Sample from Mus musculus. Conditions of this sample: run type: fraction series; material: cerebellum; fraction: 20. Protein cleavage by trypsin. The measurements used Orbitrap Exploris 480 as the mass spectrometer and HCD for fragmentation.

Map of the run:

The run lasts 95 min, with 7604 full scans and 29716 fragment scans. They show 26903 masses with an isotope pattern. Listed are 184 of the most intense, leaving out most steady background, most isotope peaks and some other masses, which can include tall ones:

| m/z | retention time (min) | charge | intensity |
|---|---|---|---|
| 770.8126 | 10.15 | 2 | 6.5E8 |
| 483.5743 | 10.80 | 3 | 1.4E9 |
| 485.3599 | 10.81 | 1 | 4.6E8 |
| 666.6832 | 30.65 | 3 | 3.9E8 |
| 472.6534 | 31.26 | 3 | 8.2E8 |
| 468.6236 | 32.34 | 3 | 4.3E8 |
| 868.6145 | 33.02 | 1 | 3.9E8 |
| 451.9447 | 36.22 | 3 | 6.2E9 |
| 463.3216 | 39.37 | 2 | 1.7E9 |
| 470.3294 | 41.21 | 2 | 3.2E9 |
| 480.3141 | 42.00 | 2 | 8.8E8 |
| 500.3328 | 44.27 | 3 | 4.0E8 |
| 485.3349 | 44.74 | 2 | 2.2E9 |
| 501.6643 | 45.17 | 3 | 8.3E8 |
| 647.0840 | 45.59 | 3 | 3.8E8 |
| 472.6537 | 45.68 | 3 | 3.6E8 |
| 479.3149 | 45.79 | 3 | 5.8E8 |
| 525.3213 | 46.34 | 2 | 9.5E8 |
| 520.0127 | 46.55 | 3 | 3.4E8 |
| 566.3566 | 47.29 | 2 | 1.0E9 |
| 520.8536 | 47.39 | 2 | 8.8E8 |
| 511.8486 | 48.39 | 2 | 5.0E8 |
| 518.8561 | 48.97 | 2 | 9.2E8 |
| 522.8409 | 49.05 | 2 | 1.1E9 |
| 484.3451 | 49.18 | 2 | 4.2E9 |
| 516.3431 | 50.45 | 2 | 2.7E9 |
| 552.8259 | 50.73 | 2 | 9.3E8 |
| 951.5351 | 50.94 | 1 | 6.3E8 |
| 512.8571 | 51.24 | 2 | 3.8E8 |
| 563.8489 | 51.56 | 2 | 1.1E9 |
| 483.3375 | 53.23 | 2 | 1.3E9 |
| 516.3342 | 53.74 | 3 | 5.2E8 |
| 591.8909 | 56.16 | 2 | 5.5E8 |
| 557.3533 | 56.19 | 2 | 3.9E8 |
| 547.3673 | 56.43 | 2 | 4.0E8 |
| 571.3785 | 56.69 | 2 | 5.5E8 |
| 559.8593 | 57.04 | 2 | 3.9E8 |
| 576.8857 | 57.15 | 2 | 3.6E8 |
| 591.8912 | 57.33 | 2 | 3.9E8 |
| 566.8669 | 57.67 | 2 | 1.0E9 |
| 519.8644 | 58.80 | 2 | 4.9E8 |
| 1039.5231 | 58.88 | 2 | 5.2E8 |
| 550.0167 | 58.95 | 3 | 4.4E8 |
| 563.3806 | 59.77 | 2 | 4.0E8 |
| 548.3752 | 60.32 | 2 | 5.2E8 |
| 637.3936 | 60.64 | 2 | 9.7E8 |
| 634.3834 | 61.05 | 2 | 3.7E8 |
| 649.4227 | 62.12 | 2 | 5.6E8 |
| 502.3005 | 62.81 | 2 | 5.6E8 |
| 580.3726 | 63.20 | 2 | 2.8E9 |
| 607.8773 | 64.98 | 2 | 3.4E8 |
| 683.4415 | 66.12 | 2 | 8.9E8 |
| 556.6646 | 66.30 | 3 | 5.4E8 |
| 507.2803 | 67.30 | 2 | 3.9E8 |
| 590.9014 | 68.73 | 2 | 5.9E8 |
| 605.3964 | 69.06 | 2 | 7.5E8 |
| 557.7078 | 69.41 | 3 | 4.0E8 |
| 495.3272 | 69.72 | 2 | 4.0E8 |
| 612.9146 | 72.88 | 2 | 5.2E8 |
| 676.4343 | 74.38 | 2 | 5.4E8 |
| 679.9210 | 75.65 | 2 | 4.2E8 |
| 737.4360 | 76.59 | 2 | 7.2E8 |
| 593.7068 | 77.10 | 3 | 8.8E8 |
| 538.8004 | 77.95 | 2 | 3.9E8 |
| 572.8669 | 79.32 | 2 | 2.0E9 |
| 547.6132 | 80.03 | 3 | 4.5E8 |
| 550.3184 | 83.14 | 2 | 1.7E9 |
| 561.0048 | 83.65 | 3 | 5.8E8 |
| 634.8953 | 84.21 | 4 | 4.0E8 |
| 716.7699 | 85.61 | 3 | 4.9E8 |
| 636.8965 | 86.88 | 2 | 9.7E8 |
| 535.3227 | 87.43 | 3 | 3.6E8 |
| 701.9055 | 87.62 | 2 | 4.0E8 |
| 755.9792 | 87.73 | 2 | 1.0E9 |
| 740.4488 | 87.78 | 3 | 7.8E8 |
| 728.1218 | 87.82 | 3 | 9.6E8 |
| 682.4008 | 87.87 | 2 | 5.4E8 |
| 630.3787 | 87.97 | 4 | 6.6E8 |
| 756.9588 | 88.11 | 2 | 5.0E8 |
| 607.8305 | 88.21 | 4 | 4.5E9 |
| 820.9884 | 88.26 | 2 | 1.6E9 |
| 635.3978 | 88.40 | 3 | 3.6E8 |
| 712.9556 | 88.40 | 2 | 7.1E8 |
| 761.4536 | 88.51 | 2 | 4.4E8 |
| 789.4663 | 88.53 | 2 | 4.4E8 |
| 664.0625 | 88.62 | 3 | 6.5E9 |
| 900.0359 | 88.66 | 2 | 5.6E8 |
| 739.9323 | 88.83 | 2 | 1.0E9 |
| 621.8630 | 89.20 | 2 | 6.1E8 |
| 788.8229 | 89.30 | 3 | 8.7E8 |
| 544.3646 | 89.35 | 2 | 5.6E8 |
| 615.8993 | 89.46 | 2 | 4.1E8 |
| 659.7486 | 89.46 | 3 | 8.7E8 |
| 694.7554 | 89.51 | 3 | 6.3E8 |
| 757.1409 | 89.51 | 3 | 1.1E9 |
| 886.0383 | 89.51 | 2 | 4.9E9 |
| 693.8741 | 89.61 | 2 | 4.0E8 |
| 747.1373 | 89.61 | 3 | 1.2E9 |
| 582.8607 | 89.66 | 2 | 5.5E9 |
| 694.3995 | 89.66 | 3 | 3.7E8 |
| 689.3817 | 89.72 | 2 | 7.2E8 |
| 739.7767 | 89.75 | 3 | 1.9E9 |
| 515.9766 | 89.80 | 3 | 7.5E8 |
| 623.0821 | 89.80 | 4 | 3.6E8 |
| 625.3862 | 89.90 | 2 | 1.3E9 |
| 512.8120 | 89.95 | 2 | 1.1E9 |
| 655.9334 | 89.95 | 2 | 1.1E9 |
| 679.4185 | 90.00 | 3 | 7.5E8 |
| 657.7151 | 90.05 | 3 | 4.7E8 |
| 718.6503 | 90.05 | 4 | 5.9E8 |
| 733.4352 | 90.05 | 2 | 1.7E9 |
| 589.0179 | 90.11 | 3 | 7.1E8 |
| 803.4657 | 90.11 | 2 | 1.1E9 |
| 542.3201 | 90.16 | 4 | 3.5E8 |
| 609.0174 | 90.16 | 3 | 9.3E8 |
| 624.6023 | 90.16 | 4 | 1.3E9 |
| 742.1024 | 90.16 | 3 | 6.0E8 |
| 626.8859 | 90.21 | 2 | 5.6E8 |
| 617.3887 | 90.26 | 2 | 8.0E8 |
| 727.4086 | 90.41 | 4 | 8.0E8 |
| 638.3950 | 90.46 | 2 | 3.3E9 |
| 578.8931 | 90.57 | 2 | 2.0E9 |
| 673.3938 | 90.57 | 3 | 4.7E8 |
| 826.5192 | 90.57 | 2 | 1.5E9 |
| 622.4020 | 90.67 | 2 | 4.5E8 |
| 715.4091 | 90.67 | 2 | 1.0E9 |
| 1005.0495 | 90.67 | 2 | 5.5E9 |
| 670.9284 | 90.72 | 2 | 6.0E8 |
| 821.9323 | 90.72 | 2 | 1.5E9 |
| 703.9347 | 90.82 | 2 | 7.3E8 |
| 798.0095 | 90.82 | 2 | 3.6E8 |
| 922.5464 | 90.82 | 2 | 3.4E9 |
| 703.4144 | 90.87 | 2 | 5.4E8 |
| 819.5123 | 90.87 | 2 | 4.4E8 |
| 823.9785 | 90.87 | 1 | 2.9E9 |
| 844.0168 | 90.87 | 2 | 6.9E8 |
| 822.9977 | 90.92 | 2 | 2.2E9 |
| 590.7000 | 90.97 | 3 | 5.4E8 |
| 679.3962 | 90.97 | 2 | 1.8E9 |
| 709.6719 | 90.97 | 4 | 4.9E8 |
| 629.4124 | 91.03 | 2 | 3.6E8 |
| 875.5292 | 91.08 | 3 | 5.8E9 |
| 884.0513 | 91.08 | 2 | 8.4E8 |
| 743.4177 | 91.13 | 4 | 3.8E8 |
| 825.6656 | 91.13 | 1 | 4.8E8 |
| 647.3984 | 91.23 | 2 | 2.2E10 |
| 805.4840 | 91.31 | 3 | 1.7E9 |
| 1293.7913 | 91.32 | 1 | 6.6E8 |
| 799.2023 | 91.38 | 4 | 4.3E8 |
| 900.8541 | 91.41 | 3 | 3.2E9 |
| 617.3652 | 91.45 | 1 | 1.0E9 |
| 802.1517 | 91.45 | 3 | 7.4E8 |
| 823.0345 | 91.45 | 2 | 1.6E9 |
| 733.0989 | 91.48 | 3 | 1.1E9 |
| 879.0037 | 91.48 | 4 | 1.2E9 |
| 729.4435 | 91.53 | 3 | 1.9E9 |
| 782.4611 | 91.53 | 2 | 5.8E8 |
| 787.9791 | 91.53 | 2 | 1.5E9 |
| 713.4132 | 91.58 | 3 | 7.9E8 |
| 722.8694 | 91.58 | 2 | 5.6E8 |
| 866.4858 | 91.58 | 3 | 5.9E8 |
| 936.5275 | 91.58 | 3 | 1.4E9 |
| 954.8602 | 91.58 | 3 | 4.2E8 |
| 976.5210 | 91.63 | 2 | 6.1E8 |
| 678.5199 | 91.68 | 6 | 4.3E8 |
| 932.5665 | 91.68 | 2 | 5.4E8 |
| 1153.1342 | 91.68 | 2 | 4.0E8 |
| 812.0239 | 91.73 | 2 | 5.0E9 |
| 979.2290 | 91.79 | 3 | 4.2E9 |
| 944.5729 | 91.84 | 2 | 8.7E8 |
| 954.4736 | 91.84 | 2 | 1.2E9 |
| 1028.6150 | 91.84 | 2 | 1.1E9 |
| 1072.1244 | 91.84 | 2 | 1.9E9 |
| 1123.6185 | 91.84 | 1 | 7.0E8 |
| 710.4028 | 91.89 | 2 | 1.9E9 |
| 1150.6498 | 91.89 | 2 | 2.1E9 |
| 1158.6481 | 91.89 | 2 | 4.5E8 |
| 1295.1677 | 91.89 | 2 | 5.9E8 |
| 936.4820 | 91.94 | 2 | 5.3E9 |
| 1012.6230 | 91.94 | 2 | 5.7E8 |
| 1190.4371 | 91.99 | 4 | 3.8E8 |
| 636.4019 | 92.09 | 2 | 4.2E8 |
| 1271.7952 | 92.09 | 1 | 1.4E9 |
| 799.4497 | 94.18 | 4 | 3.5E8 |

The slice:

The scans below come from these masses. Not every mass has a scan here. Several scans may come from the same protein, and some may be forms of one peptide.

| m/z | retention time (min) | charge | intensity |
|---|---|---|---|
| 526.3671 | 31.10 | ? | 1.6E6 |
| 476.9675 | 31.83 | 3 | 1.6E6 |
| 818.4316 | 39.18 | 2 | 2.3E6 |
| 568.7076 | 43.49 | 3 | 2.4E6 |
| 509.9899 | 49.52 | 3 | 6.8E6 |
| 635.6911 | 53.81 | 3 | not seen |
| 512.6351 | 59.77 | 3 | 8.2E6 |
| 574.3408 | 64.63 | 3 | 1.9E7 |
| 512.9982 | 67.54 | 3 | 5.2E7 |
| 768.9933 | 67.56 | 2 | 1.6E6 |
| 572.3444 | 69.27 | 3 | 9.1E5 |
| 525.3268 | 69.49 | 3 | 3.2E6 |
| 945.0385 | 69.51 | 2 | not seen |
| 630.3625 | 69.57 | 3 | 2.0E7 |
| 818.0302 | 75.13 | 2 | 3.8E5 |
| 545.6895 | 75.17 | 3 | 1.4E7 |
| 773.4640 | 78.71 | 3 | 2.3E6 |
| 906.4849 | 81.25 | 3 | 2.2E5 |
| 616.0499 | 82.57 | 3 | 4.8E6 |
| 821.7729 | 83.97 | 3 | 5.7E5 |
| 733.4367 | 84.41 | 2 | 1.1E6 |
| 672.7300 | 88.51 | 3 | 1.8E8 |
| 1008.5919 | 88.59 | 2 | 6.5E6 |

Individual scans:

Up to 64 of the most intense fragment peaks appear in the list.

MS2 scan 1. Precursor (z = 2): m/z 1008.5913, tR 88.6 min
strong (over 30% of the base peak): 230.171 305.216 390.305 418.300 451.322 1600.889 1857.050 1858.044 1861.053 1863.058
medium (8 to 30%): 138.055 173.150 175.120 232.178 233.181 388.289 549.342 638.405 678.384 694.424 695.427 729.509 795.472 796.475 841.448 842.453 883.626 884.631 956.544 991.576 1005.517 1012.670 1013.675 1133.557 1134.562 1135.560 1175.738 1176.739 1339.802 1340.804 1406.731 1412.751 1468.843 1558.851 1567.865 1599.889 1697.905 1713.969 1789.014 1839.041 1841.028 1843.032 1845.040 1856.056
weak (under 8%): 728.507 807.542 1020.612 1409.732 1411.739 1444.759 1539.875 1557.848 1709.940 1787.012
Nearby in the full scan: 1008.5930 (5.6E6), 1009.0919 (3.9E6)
Rank 1: (tmtpro)-IMEYYEK(tmtpro)K(tmtpro)
Certainty: near certain, 99%
Source protein: V-type proton ATPase subunit E 1 (Atp6v1e1, P50518)
Annotation:
451.322 → y1
883.626 → y2
1012.670 → y3
1175.738 → y4
418.300 → b1
549.342 → b2
678.384 → b3
841.448 → b4
1133.557 → b6
390.305 → a1
305.216 → cleaved tag
884.631 → y2 iso1
1013.675 → y3 iso1

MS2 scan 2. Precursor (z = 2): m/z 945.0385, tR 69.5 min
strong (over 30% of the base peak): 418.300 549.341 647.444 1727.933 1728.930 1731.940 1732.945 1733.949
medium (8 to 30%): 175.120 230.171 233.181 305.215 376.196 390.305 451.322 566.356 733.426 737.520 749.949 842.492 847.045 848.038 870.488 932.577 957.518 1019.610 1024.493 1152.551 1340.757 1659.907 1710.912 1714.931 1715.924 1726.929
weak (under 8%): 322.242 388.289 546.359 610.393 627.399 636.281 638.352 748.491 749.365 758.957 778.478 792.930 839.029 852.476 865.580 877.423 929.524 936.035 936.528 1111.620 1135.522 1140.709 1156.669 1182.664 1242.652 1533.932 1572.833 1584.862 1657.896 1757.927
Rank 1: (tmtpro)-K(tmtpro)QFQLMENSR
Certainty: very likely, 90%
Source protein: PALM2-AKAP2 fusion protein (Pakap, O54931)
Annotation:
175.120 → y1
376.196 → y3
636.281 → y5
749.365 → y6
877.423 → y7
1024.493 → y8
1152.551 → y9
737.520 → b1
865.580 → b2
1140.709 → b4
627.399 → b5++
1135.522 → y9-NH3
936.035 → prec-H2O++
936.528 → prec-NH3++
305.215 → cleaved tag

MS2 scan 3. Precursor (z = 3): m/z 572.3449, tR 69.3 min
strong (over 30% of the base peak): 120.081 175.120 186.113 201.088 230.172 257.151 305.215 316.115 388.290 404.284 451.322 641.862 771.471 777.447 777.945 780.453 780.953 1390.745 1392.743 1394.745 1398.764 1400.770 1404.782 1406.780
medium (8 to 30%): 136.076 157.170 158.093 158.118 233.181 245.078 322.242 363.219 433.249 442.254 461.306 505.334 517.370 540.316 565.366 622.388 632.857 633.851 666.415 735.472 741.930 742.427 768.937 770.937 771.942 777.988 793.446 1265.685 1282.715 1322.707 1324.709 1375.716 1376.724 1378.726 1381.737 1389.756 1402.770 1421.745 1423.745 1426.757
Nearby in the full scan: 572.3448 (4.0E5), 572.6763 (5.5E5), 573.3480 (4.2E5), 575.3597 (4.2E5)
Rank 1: (tmtpro)-VIRDFNTNK(tmtpro)
Certainty: near certain, 99%
Source protein: ELAV-like protein 1 (Elavl1, P70372) (or a close relative)
Annotation:
451.322 → y1
565.366 → y2
666.415 → y3
780.453 → y4
404.284 → b1
517.370 → b2
632.857 → b8++
771.471 → b4-NH3
120.081 → F immonium
305.215 → cleaved tag

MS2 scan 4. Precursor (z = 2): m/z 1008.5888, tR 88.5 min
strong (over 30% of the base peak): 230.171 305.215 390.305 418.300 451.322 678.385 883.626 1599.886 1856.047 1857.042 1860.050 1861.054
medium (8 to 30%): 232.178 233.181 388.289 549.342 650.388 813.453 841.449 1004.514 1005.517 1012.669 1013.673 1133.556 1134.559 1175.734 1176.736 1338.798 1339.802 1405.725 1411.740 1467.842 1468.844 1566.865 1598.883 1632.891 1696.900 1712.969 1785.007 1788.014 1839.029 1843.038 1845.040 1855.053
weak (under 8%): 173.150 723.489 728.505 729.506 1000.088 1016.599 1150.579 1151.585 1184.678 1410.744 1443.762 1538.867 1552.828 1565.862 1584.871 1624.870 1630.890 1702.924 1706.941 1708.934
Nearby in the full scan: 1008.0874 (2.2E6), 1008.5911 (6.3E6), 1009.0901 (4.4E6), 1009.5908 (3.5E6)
The same precursor as scan 1 and at about the same time. Shared peaks include scan 1's b2, b3, b4, b6, y1, y2, y3 and y4.
Rank 1: (tmtpro)-IMEYYEK(tmtpro)K(tmtpro)
Certainty: near certain, 99%
Source protein: V-type proton ATPase subunit E 1 (Atp6v1e1, P50518)
Annotation:
451.322 → y1
883.626 → y2
1012.669 → y3
1175.734 → y4
1338.798 → y5
1467.842 → y6
1598.883 → y7
418.300 → b1
549.342 → b2
678.385 → b3
841.449 → b4
1004.514 → b5
1133.556 → b6
1565.862 → b7
390.305 → a1
650.388 → a3
813.453 → a4
305.215 → cleaved tag
1013.673 → y3 iso1
1176.736 → y4 iso1

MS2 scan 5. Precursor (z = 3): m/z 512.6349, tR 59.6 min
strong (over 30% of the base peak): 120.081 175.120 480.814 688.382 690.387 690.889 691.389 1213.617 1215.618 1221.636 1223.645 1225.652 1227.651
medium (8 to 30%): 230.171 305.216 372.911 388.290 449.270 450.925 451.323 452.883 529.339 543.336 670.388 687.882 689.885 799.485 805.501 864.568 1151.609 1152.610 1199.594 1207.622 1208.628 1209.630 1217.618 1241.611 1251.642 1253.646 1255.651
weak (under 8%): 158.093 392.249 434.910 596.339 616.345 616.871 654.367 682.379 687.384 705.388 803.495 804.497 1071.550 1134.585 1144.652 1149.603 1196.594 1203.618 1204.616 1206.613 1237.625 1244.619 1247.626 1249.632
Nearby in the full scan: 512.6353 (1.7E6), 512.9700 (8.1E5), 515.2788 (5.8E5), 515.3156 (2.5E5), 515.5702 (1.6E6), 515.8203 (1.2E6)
Rank 1: (tmtpro)-SGFGK(tmtpro)FER
Certainty: near certain, 99%
Source protein: ATP-dependent RNA helicase DDX3X (Ddx3x, Q62167) (or a close relative)
Annotation:
175.120 → y1
1144.652 → y7
392.249 → b1
449.270 → b2
596.339 → b3
543.336 → b5++
616.871 → b6++
158.093 → y1-NH3
120.081 → F immonium
305.216 → cleaved tag

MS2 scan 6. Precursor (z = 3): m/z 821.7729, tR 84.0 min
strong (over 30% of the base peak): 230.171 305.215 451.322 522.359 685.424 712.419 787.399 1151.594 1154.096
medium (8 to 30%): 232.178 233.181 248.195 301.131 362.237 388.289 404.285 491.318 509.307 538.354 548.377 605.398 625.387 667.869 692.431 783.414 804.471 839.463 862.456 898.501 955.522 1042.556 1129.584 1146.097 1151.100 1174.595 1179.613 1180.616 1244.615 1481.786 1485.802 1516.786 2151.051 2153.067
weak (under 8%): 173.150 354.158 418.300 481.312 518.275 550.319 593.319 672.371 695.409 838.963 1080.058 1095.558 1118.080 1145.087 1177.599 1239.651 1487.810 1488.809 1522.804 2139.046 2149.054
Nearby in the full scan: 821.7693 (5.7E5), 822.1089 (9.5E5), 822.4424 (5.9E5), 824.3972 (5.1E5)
Rank 1: (tmtpro)-GFYDK(tmtpro)DSSGWSSSK(tmtpro)
Certainty: near certain, 99%
Source protein: ATP-dependent RNA helicase DDX3X (Ddx3x, Q62167)
Annotation:
451.322 → y1
538.354 → y2
625.387 → y3
712.419 → y4
898.501 → y5
955.522 → y6
1042.556 → y7
1129.584 → y8
1244.615 → y9
838.963 → y10++
362.237 → b1
509.307 → b2
672.371 → b3
787.399 → b4
667.869 → b6++
783.414 → b9++
481.312 → a2
305.215 → cleaved tag

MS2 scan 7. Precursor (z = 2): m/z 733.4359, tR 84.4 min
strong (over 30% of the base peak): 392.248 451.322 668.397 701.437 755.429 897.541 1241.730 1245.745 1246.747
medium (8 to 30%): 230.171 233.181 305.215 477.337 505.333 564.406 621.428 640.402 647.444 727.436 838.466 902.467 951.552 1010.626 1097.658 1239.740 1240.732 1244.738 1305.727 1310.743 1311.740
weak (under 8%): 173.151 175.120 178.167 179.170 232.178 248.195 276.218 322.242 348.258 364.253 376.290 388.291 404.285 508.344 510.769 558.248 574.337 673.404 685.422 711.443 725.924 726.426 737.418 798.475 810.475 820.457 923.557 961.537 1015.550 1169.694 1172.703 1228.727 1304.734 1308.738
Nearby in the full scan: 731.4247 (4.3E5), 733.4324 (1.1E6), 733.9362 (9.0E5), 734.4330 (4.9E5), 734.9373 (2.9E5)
Rank 1: (tmtpro)-SLYSM(ox)IK(tmtpro)
Certainty: near certain, 99%
Source protein: Annexin A5 (Anxa5, P48036) (or a close relative)
Annotation:
451.322 → y1
564.406 → y2
711.443 → y3
798.475 → y4
961.537 → y5
392.248 → b1
505.333 → b2
668.397 → b3
755.429 → b4
902.467 → b5
1015.550 → b6
647.444 → y3-CH4SO
897.541 → y5-CH4SO
1010.626 → y6-CH4SO
737.418 → b4-H2O
838.466 → b5-CH4SO
951.552 → b6-CH4SO
364.253 → a1
477.337 → a2
640.402 → a3
727.436 → a4
701.437 → prec-CH4SO++
305.215 → cleaved tag

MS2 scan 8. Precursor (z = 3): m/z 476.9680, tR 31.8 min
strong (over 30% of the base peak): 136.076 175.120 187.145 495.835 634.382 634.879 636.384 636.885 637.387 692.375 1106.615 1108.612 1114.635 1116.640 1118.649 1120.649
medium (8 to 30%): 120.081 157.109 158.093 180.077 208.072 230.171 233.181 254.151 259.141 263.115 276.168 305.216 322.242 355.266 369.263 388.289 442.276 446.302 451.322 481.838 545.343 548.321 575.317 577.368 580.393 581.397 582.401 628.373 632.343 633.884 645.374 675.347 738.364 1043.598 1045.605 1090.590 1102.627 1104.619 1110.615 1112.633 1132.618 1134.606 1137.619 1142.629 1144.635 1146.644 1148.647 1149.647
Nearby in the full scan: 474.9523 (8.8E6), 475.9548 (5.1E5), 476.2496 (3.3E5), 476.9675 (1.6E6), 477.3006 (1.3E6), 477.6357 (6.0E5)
Rank 1: (tmtpro)-K(tmtpro)PGVYTR
Certainty: very likely, 95%
Source protein: Suppressor of tumorigenicity 14 protein homolog (St14, P56677) (or a close relative)
Annotation:
175.120 → y1
276.168 → y2
692.375 → y6
369.263 → b1++
446.302 → b3++
495.835 → b4++
577.368 → b5++
157.109 → y1-H2O
158.093 → y1-NH3
259.141 → y2-NH3
675.347 → y6-NH3
254.151 → int(PGV)
136.076 → Y immonium
305.216 → cleaved tag

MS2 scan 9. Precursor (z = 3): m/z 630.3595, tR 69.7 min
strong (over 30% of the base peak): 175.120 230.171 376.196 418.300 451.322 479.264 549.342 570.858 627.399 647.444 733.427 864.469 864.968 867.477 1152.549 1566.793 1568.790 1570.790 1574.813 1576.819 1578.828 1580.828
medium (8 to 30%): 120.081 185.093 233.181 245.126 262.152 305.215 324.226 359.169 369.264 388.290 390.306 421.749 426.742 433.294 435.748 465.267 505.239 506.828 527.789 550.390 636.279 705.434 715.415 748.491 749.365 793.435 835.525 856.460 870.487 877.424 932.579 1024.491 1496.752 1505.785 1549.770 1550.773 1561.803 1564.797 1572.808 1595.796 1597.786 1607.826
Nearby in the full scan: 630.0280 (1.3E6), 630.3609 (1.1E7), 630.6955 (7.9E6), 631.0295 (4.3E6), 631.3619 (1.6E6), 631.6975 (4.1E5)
Same neutral mass as scan 2, at another charge and at about the same time. The peaks in common include scan 2's b5++, y1, y3, y5, y6, y7, y8 and y9.
Rank 1: (tmtpro)-K(tmtpro)QFQLMENSR
Certainty: near certain, 99%
Source protein: PALM2-AKAP2 fusion protein (Pakap, O54931)
Annotation:
175.120 → y1
262.152 → y2
376.196 → y3
505.239 → y4
636.279 → y5
749.365 → y6
877.424 → y7
1024.491 → y8
1152.549 → y9
369.264 → b1++
433.294 → b2++
506.828 → b3++
570.858 → b4++
627.399 → b5++
245.126 → y2-NH3
359.169 → y3-NH3
120.081 → F immonium
305.215 → cleaved tag

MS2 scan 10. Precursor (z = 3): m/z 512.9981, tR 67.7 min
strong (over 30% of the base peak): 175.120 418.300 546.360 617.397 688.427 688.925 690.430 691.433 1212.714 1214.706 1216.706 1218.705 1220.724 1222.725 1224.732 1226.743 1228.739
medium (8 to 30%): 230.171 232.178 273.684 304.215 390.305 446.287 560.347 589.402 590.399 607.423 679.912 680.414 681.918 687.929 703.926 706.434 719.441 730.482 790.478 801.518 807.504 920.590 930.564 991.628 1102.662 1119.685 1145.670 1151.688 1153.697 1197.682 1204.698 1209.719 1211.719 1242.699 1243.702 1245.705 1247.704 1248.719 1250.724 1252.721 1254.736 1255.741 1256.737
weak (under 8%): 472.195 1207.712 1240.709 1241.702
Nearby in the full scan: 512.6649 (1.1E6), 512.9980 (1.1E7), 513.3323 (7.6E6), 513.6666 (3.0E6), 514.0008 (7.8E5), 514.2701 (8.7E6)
Rank 1: (tmtpro)-LQAIAEK(tmtpro)R
Certainty: very likely, 90%
Other possibilities: (tmtpro)-LQALAEK(tmtpro)R - long shot, 10%
Source protein: PALM2-AKAP2 fusion protein (Pakap, O54931) (or a close relative)
Annotation for the leading candidate:
175.120 → y1
607.423 → y2
304.215 → y2++
807.504 → y4
920.590 → y5
991.628 → y6
1119.685 → y7
560.347 → y7++
418.300 → b1
546.360 → b2
617.397 → b3
730.482 → b4
801.518 → b5
930.564 → b6
590.399 → y2-NH3
719.441 → y3-NH3
790.478 → y4-NH3
1102.662 → y7-NH3
390.305 → a1
589.402 → a3

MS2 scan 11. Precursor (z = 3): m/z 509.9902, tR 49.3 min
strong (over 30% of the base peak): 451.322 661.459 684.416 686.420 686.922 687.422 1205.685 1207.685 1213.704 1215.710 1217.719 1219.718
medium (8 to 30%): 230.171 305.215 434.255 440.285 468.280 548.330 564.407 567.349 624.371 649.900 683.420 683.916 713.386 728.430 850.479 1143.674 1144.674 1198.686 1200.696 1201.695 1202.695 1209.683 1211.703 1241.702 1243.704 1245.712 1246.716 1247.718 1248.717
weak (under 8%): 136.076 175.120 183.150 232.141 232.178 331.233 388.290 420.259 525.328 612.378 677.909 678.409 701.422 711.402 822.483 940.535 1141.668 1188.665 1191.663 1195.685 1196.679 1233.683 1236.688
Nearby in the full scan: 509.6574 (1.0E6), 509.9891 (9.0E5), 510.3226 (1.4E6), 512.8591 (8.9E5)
Rank 1: (tmtpro)-YVGSRPIK(tmtpro)
Certainty: near certain, 99%
Source protein: RNA-binding protein 42 (Rbm42, Q91V81)
Annotation:
451.322 → y1
564.407 → y2
661.459 → y3
331.233 → y3++
468.280 → b1
567.349 → b2
624.371 → b3
711.402 → b4
434.255 → b5++
850.479 → b5-NH3
440.285 → a1
136.076 → Y immonium
305.215 → cleaved tag

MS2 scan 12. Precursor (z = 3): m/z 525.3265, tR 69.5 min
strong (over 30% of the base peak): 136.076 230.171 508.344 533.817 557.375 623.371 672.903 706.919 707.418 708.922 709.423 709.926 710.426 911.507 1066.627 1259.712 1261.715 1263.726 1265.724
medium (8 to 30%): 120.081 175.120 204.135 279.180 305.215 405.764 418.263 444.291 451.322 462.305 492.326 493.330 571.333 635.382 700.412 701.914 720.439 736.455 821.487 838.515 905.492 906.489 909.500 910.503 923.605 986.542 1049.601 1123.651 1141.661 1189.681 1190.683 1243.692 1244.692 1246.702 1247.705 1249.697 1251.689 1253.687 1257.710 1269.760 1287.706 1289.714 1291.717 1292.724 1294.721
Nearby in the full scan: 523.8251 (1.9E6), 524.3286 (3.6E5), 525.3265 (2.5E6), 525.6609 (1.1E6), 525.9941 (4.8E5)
Rank 1: (tmtpro)-RLYTLDGK(tmtpro)
Certainty: near certain, 98%
Source protein: Serine/threonine-protein kinase DCLK1 (Dclk1, Q9JLM8)
Annotation:
451.322 → y1
508.344 → y2
623.371 → y3
736.455 → y4
838.515 → b4
1066.627 → b6
533.817 → b6++
1123.651 → b7
557.375 → b2-NH3
720.439 → b3-NH3
821.487 → b4-NH3
1049.601 → b6-NH3
136.076 → Y immonium
305.215 → cleaved tag

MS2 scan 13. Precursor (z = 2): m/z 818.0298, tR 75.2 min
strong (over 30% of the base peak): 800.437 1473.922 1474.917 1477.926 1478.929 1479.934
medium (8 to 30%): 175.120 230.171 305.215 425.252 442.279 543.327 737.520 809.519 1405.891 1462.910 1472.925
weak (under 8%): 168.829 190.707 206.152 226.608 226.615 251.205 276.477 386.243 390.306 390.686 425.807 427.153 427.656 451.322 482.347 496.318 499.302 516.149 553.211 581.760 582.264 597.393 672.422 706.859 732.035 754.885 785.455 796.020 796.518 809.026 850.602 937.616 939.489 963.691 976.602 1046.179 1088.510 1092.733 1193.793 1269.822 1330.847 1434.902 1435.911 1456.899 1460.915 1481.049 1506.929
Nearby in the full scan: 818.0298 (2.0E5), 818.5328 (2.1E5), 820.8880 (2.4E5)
Rank 1: (tmtpro)-K(tmtpro)IIETPGIR
Certainty: near certain, 99%
Source protein: Leucine-rich PPR motif-containing protein, mitochondrial (Lrpprc, Q6PB66)
Annotation:
175.120 → y1
442.279 → y4
543.327 → y5
785.455 → y7
737.520 → b1
850.602 → b2
963.691 → b3
1092.733 → b4
597.393 → b5++
425.252 → y4-NH3
809.026 → prec-H2O++
809.519 → prec-NH3++
305.215 → cleaved tag

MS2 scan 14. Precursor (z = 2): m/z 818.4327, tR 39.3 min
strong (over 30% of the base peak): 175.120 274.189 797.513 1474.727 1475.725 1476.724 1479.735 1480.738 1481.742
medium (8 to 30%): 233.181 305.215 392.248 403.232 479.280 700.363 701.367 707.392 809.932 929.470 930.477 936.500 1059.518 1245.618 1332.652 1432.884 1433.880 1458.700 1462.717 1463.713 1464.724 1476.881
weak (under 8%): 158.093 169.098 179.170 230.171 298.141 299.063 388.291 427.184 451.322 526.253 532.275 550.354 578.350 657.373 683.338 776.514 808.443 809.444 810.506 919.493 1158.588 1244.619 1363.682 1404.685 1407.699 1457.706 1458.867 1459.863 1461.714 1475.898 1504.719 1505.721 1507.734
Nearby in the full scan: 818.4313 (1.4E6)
Rank 1: (tmtpro)-SSVETQPAEEVR
Certainty: near certain, 99%
Source protein: Band 4.1-like protein 2 (Epb41l2, O70318)
Annotation:
175.120 → y1
274.189 → y2
403.232 → y3
532.275 → y4
700.363 → y6
929.470 → y8
1244.619 → y11
392.248 → b1
479.280 → b2
578.350 → b3
707.392 → b4
808.443 → b5
936.500 → b6
158.093 → y1-NH3
683.338 → y6-NH3
550.354 → a3
298.141 → int(PAE)
427.184 → int(PAEE)
526.253 → int(PAEEV)
305.215 → cleaved tag

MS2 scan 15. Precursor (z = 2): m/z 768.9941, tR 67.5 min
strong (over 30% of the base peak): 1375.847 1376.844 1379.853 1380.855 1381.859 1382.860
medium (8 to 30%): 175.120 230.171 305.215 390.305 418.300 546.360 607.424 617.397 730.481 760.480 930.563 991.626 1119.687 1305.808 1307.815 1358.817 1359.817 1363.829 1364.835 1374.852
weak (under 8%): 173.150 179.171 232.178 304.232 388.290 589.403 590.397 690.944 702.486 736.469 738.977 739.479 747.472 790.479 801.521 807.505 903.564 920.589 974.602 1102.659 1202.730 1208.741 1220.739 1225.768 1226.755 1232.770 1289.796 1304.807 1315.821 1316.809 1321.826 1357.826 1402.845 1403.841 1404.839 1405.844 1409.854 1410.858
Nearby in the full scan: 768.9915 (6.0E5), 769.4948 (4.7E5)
Same neutral mass as scan 10, in a different charge state and at about the same time. Shared peaks include that scan's b5, b6, y1, y2, y4, y5, y6 and y7.
Rank 1: (tmtpro)-LQAIAEK(tmtpro)R
Certainty: very likely, 90%
Other possibilities: (tmtpro)-LQALAEK(tmtpro)R - long shot, 10%
Source protein: PALM2-AKAP2 fusion protein (Pakap, O54931) (or a close relative)
Annotation for the leading candidate:
175.120 → y1
607.424 → y2
736.469 → y3
807.505 → y4
920.589 → y5
991.626 → y6
1119.687 → y7
418.300 → b1
546.360 → b2
617.397 → b3
730.481 → b4
801.521 → b5
930.563 → b6
590.397 → y2-NH3
790.479 → y4-NH3
903.564 → y5-NH3
974.602 → y6-NH3
1102.659 → y7-NH3
390.305 → a1
589.403 → a3
702.486 → a4
760.480 → prec-NH3++
305.215 → cleaved tag

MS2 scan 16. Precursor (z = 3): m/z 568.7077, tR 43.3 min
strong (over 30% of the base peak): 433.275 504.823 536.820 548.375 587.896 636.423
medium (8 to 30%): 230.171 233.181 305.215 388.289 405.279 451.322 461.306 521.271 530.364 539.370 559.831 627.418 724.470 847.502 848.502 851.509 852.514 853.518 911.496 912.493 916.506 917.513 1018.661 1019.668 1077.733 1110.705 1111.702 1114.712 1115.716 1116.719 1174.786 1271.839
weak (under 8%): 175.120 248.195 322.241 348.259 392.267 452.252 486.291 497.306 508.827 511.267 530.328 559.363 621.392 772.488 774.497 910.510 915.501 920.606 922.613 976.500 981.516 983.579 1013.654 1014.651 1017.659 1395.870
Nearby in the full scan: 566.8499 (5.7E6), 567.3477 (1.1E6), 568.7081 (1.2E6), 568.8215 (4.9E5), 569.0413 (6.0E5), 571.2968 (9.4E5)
Rank 1: (tmtpro)-QPPPK(tmtpro)PK(tmtpro)
Certainty: near certain, 99%
Source protein: Unconventional myosin-XVI (Myo16, Q5DU14) (or a close relative)
Annotation:
451.322 → y1
548.375 → y2
1077.733 → y4
539.370 → y4++
1174.786 → y5
587.896 → y5++
392.267 → y5+++
1271.839 → y6
636.423 → y6++
433.275 → b1
530.328 → b2
530.364 → y2-H2O
405.279 → a1
627.418 → int(PPK(tmtpro))
724.470 → int(PPPK(tmtpro))
305.215 → cleaved tag

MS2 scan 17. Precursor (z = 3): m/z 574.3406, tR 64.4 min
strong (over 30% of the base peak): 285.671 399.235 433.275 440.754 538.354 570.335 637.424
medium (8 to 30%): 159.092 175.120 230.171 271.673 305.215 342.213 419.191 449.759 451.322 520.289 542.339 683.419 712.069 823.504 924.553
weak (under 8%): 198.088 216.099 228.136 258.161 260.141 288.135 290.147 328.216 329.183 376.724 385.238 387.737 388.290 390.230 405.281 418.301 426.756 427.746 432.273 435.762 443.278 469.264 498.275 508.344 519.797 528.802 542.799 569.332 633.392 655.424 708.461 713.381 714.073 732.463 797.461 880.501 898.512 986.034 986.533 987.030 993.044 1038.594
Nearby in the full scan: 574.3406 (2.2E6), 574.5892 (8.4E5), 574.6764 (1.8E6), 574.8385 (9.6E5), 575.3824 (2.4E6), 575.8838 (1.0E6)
Rank 1: (tmtpro)-QHINTWVSK(tmtpro)
Certainty: near certain, 99%
Source protein: Leukocyte elastase inhibitor (Serpinb9, O08797)
Annotation:
451.322 → y1
538.354 → y2
637.424 → y3
823.504 → y4
924.553 → y5
1038.594 → y6
519.797 → y6++
433.275 → b1
570.335 → b2
285.671 → b2++
683.419 → b3
342.213 → b3++
797.461 → b4
399.235 → b4++
898.512 → b5
449.759 → b5++
542.799 → b6++
390.230 → b4-H2O++
880.501 → b5-H2O
440.754 → b5-H2O++
405.281 → a1
542.339 → a2
655.424 → a3
198.088 → int(NT-H2O)
216.099 → int(NT)
228.136 → int(IN)
260.141 → int(TW-CO)
288.135 → int(TW)
329.183 → int(INT)
159.092 → W immonium
305.215 → cleaved tag

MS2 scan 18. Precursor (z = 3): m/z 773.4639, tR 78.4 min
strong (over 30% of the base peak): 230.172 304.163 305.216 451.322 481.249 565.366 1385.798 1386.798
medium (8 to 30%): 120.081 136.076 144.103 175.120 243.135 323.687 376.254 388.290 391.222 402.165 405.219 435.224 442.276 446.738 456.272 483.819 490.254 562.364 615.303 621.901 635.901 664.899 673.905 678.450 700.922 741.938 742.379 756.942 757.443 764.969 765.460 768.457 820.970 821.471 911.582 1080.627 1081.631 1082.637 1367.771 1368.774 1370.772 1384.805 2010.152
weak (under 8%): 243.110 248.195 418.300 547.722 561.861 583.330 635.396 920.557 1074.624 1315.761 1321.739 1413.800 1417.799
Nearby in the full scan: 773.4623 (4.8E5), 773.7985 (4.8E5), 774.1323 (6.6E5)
Rank 1: (tmtpro)-AK(tmtpro)GTVGFENQINK(tmtpro)
Certainty: near certain, 99%
Source protein: Glutamate decarboxylase 1 (Gad1, P48318)
Annotation:
451.322 → y1
565.366 → y2
678.450 → y3
920.557 → y5
376.254 → b1
483.819 → b4++
561.861 → b6++
635.396 → b7++
756.942 → b9++
820.970 → b10++
120.081 → F immonium
305.216 → cleaved tag
562.364 → b6++ iso1
635.901 → b7++ iso1
757.443 → b9++ iso1
821.471 → b10++ iso1

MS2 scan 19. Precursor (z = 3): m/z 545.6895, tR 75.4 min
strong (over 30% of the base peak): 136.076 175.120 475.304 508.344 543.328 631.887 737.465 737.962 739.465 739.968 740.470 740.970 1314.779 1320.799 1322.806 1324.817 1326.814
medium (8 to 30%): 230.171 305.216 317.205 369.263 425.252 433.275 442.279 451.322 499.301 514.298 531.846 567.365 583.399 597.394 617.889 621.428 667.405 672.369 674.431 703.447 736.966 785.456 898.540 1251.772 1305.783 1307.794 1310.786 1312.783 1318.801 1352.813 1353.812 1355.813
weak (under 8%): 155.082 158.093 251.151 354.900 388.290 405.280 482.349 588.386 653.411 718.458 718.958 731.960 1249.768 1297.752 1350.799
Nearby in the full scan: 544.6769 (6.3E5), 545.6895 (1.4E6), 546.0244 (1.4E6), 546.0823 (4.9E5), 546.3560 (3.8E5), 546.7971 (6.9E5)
The same neutral mass as scan 13, in a different charge state and at about the same time. The peaks in common include scan 13's b5++, y1, y4, y5 and y7.
Rank 1: (tmtpro)-K(tmtpro)IIETPGIR
Certainty: near certain, 99%
Source protein: Leucine-rich PPR motif-containing protein, mitochondrial (Lrpprc, Q6PB66)
Annotation:
175.120 → y1
442.279 → y4
543.328 → y5
672.369 → y6
785.456 → y7
898.540 → y8
369.263 → b1++
482.349 → b3++
597.394 → b5++
674.431 → b7++
158.093 → y1-NH3
425.252 → y4-NH3
588.386 → b5-H2O++
305.216 → cleaved tag

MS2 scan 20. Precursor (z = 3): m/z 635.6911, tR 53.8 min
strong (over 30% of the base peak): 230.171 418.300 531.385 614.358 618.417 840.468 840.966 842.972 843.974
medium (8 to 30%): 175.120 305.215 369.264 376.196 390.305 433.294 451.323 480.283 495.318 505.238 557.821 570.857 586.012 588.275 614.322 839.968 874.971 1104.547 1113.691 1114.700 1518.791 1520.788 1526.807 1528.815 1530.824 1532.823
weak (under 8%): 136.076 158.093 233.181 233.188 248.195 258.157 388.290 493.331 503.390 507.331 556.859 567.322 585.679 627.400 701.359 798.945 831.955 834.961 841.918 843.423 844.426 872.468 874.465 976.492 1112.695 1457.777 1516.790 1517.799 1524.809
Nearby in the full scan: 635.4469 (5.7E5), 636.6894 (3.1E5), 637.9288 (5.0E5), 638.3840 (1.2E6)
Compared with scan 2, the neutral mass is about 15.99 Da heavier. Shared peaks include scan 2's b5++, y1 and y3.
Rank 1: (tmtpro)-K(tmtpro)QFQLM(ox)ENSR
Certainty: very likely, 90%
Source protein: PALM2-AKAP2 fusion protein (Pakap, O54931)
Annotation:
175.120 → y1
376.196 → y3
505.238 → y4
369.264 → b1++
433.294 → b2++
570.857 → b4++
627.400 → b5++
158.093 → y1-NH3
588.275 → y5-CH4SO
701.359 → y6-CH4SO
976.492 → y8-CH4SO
1104.547 → y9-CH4SO
614.358 → prec-CH4SO+++
305.215 → cleaved tag

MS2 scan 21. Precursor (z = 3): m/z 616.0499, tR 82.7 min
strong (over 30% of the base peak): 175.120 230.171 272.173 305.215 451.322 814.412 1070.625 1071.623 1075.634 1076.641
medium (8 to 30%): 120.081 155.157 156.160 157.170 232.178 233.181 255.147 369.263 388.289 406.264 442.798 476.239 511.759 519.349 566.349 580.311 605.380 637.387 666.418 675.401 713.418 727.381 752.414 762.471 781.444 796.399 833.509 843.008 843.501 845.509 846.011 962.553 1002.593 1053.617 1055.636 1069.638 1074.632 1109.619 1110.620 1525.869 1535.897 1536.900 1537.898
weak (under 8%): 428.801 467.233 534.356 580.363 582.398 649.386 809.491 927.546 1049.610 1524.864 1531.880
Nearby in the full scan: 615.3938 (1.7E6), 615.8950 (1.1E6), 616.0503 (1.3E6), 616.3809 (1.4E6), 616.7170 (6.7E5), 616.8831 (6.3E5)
Rank 1: (tmtpro)-K(tmtpro)FPLDGEK(tmtpro)
Certainty: near certain, 99%
Source protein: Krev interaction trapped protein 1 (Krit1, Q6S5J6)
Annotation:
451.322 → y1
580.363 → y2
637.387 → y3
752.414 → y4
962.553 → y6
1109.619 → y7
369.263 → b1++
442.798 → b2++
605.380 → b5++
120.081 → F immonium
305.215 → cleaved tag
1110.620 → y7 iso1

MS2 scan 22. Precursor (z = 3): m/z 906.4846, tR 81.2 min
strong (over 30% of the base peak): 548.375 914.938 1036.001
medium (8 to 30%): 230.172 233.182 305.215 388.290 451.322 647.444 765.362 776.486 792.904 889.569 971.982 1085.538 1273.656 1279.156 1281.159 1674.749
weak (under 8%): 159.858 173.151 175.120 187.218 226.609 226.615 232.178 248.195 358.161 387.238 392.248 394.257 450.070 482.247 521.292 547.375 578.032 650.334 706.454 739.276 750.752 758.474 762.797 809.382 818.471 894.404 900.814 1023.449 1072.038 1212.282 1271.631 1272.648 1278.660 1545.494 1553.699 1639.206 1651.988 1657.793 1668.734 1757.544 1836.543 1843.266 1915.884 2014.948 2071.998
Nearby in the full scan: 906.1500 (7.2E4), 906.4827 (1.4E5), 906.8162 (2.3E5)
Rank 1: (tmtpro)-SEEDEEK(tmtpro)EEDIEVPK(tmtpro)
Certainty: near certain, 99%
Source protein: Endoribonuclease Dicer (Dicer1, Q8R418)
Annotation:
451.322 → y1
548.375 → y2
647.444 → y3
776.486 → y4
889.569 → y5
392.248 → b1
521.292 → b2
650.334 → b3
765.362 → b4
894.404 → b5
1023.449 → b6
792.904 → b8++
914.938 → b10++
1036.001 → b12++
1085.538 → b13++
758.474 → y4-H2O
900.814 → prec-NH3+++
358.161 → int(EDI)
305.215 → cleaved tag

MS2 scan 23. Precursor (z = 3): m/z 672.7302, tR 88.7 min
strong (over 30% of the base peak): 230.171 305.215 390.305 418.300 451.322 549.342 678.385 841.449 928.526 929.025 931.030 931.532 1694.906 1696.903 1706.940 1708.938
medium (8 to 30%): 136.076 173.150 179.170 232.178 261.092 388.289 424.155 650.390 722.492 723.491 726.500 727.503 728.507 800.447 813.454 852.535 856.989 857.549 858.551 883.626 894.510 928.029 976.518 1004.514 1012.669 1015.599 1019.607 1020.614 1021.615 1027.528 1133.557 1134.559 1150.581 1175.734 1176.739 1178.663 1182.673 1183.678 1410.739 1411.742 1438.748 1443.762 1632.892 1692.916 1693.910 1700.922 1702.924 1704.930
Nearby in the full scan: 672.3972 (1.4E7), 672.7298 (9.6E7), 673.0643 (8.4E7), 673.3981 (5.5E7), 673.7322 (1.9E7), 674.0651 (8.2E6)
Same neutral mass as scan 1, in a different charge state and at about the same time. Shared peaks include that scan's b2, b3, b4, b6, y1, y2, y3 and y4.
Rank 1: (tmtpro)-IMEYYEK(tmtpro)K(tmtpro)
Certainty: near certain, 99%
Source protein: V-type proton ATPase subunit E 1 (Atp6v1e1, P50518)
Annotation:
451.322 → y1
883.626 → y2
1012.669 → y3
1175.734 → y4
418.300 → b1
549.342 → b2
678.385 → b3
841.449 → b4
1004.514 → b5
1133.557 → b6
390.305 → a1
650.390 → a3
813.454 → a4
976.518 → a5
424.155 → int(MEY)
136.076 → Y immonium
305.215 → cleaved tag
1134.559 → b6 iso1
1176.739 → y4 iso1

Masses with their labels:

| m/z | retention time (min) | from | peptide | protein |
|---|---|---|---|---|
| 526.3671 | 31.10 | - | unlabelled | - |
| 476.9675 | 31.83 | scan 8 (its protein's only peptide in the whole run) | (tmtpro)-K(tmtpro)PGVYTR | St14 (or a close relative) (rests on one peptide) |
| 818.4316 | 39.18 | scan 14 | (tmtpro)-SSVETQPAEEVR | Epb41l2 |
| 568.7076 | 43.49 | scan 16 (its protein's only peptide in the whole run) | (tmtpro)-QPPPK(tmtpro)PK(tmtpro) | Myo16 (or a close relative) (rests on one peptide) |
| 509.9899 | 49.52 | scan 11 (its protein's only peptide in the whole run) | (tmtpro)-YVGSRPIK(tmtpro) | Rbm42 (rests on one peptide) |
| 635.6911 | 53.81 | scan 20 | (tmtpro)-K(tmtpro)QFQLM(ox)ENSR | Pakap |
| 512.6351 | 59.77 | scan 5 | (tmtpro)-SGFGK(tmtpro)FER | Ddx3x (or a close relative) |
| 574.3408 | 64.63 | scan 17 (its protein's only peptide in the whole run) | (tmtpro)-QHINTWVSK(tmtpro) | Serpinb9 (rests on one peptide) |
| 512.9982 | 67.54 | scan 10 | (tmtpro)-LQAIAEK(tmtpro)R | Pakap (or a close relative) |
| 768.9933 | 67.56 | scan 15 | (tmtpro)-LQAIAEK(tmtpro)R | Pakap (or a close relative) |
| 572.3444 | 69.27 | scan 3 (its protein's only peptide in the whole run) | (tmtpro)-VIRDFNTNK(tmtpro) | Elavl1 (or a close relative) (rests on one peptide) |
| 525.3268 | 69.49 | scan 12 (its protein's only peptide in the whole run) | (tmtpro)-RLYTLDGK(tmtpro) | Dclk1 (rests on one peptide) |
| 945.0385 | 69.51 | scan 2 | (tmtpro)-K(tmtpro)QFQLMENSR | Pakap |
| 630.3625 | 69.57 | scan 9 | (tmtpro)-K(tmtpro)QFQLMENSR | Pakap |
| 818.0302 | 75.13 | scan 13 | (tmtpro)-K(tmtpro)IIETPGIR | Lrpprc |
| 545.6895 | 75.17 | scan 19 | (tmtpro)-K(tmtpro)IIETPGIR | Lrpprc |
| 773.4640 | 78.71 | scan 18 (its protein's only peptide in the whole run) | (tmtpro)-AK(tmtpro)GTVGFENQINK(tmtpro) | Gad1 (rests on one peptide) |
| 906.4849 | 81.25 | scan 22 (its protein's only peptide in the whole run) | (tmtpro)-SEEDEEK(tmtpro)EEDIEVPK(tmtpro) | Dicer1 (rests on one peptide) |
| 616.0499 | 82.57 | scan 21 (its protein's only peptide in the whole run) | (tmtpro)-K(tmtpro)FPLDGEK(tmtpro) | Krit1 (rests on one peptide) |
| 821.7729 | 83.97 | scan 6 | (tmtpro)-GFYDK(tmtpro)DSSGWSSSK(tmtpro) | Ddx3x |
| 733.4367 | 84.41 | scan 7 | (tmtpro)-SLYSM(ox)IK(tmtpro) | Anxa5 (or a close relative) |
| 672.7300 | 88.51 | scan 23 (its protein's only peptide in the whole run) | (tmtpro)-IMEYYEK(tmtpro)K(tmtpro) | Atp6v1e1 (rests on one peptide) |
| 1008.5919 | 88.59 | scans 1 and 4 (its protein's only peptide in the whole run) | (tmtpro)-IMEYYEK(tmtpro)K(tmtpro) | Atp6v1e1 (rests on one peptide) |

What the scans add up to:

- Scans 2, 9, 10, 15 and 20: 2 peptides of PALM2-AKAP2 fusion protein (Pakap, O54931). These scans cover residues 11-18 and 545-554 of its 1089 residues. 1 of the peptides could also come from a close relative.
- Scans 5 and 6: 2 peptides of ATP-dependent RNA helicase DDX3X (Ddx3x, Q62167). These scans cover residues 51-64 and 114-121 of its 662 residues. 1 of the peptides could also come from a close relative.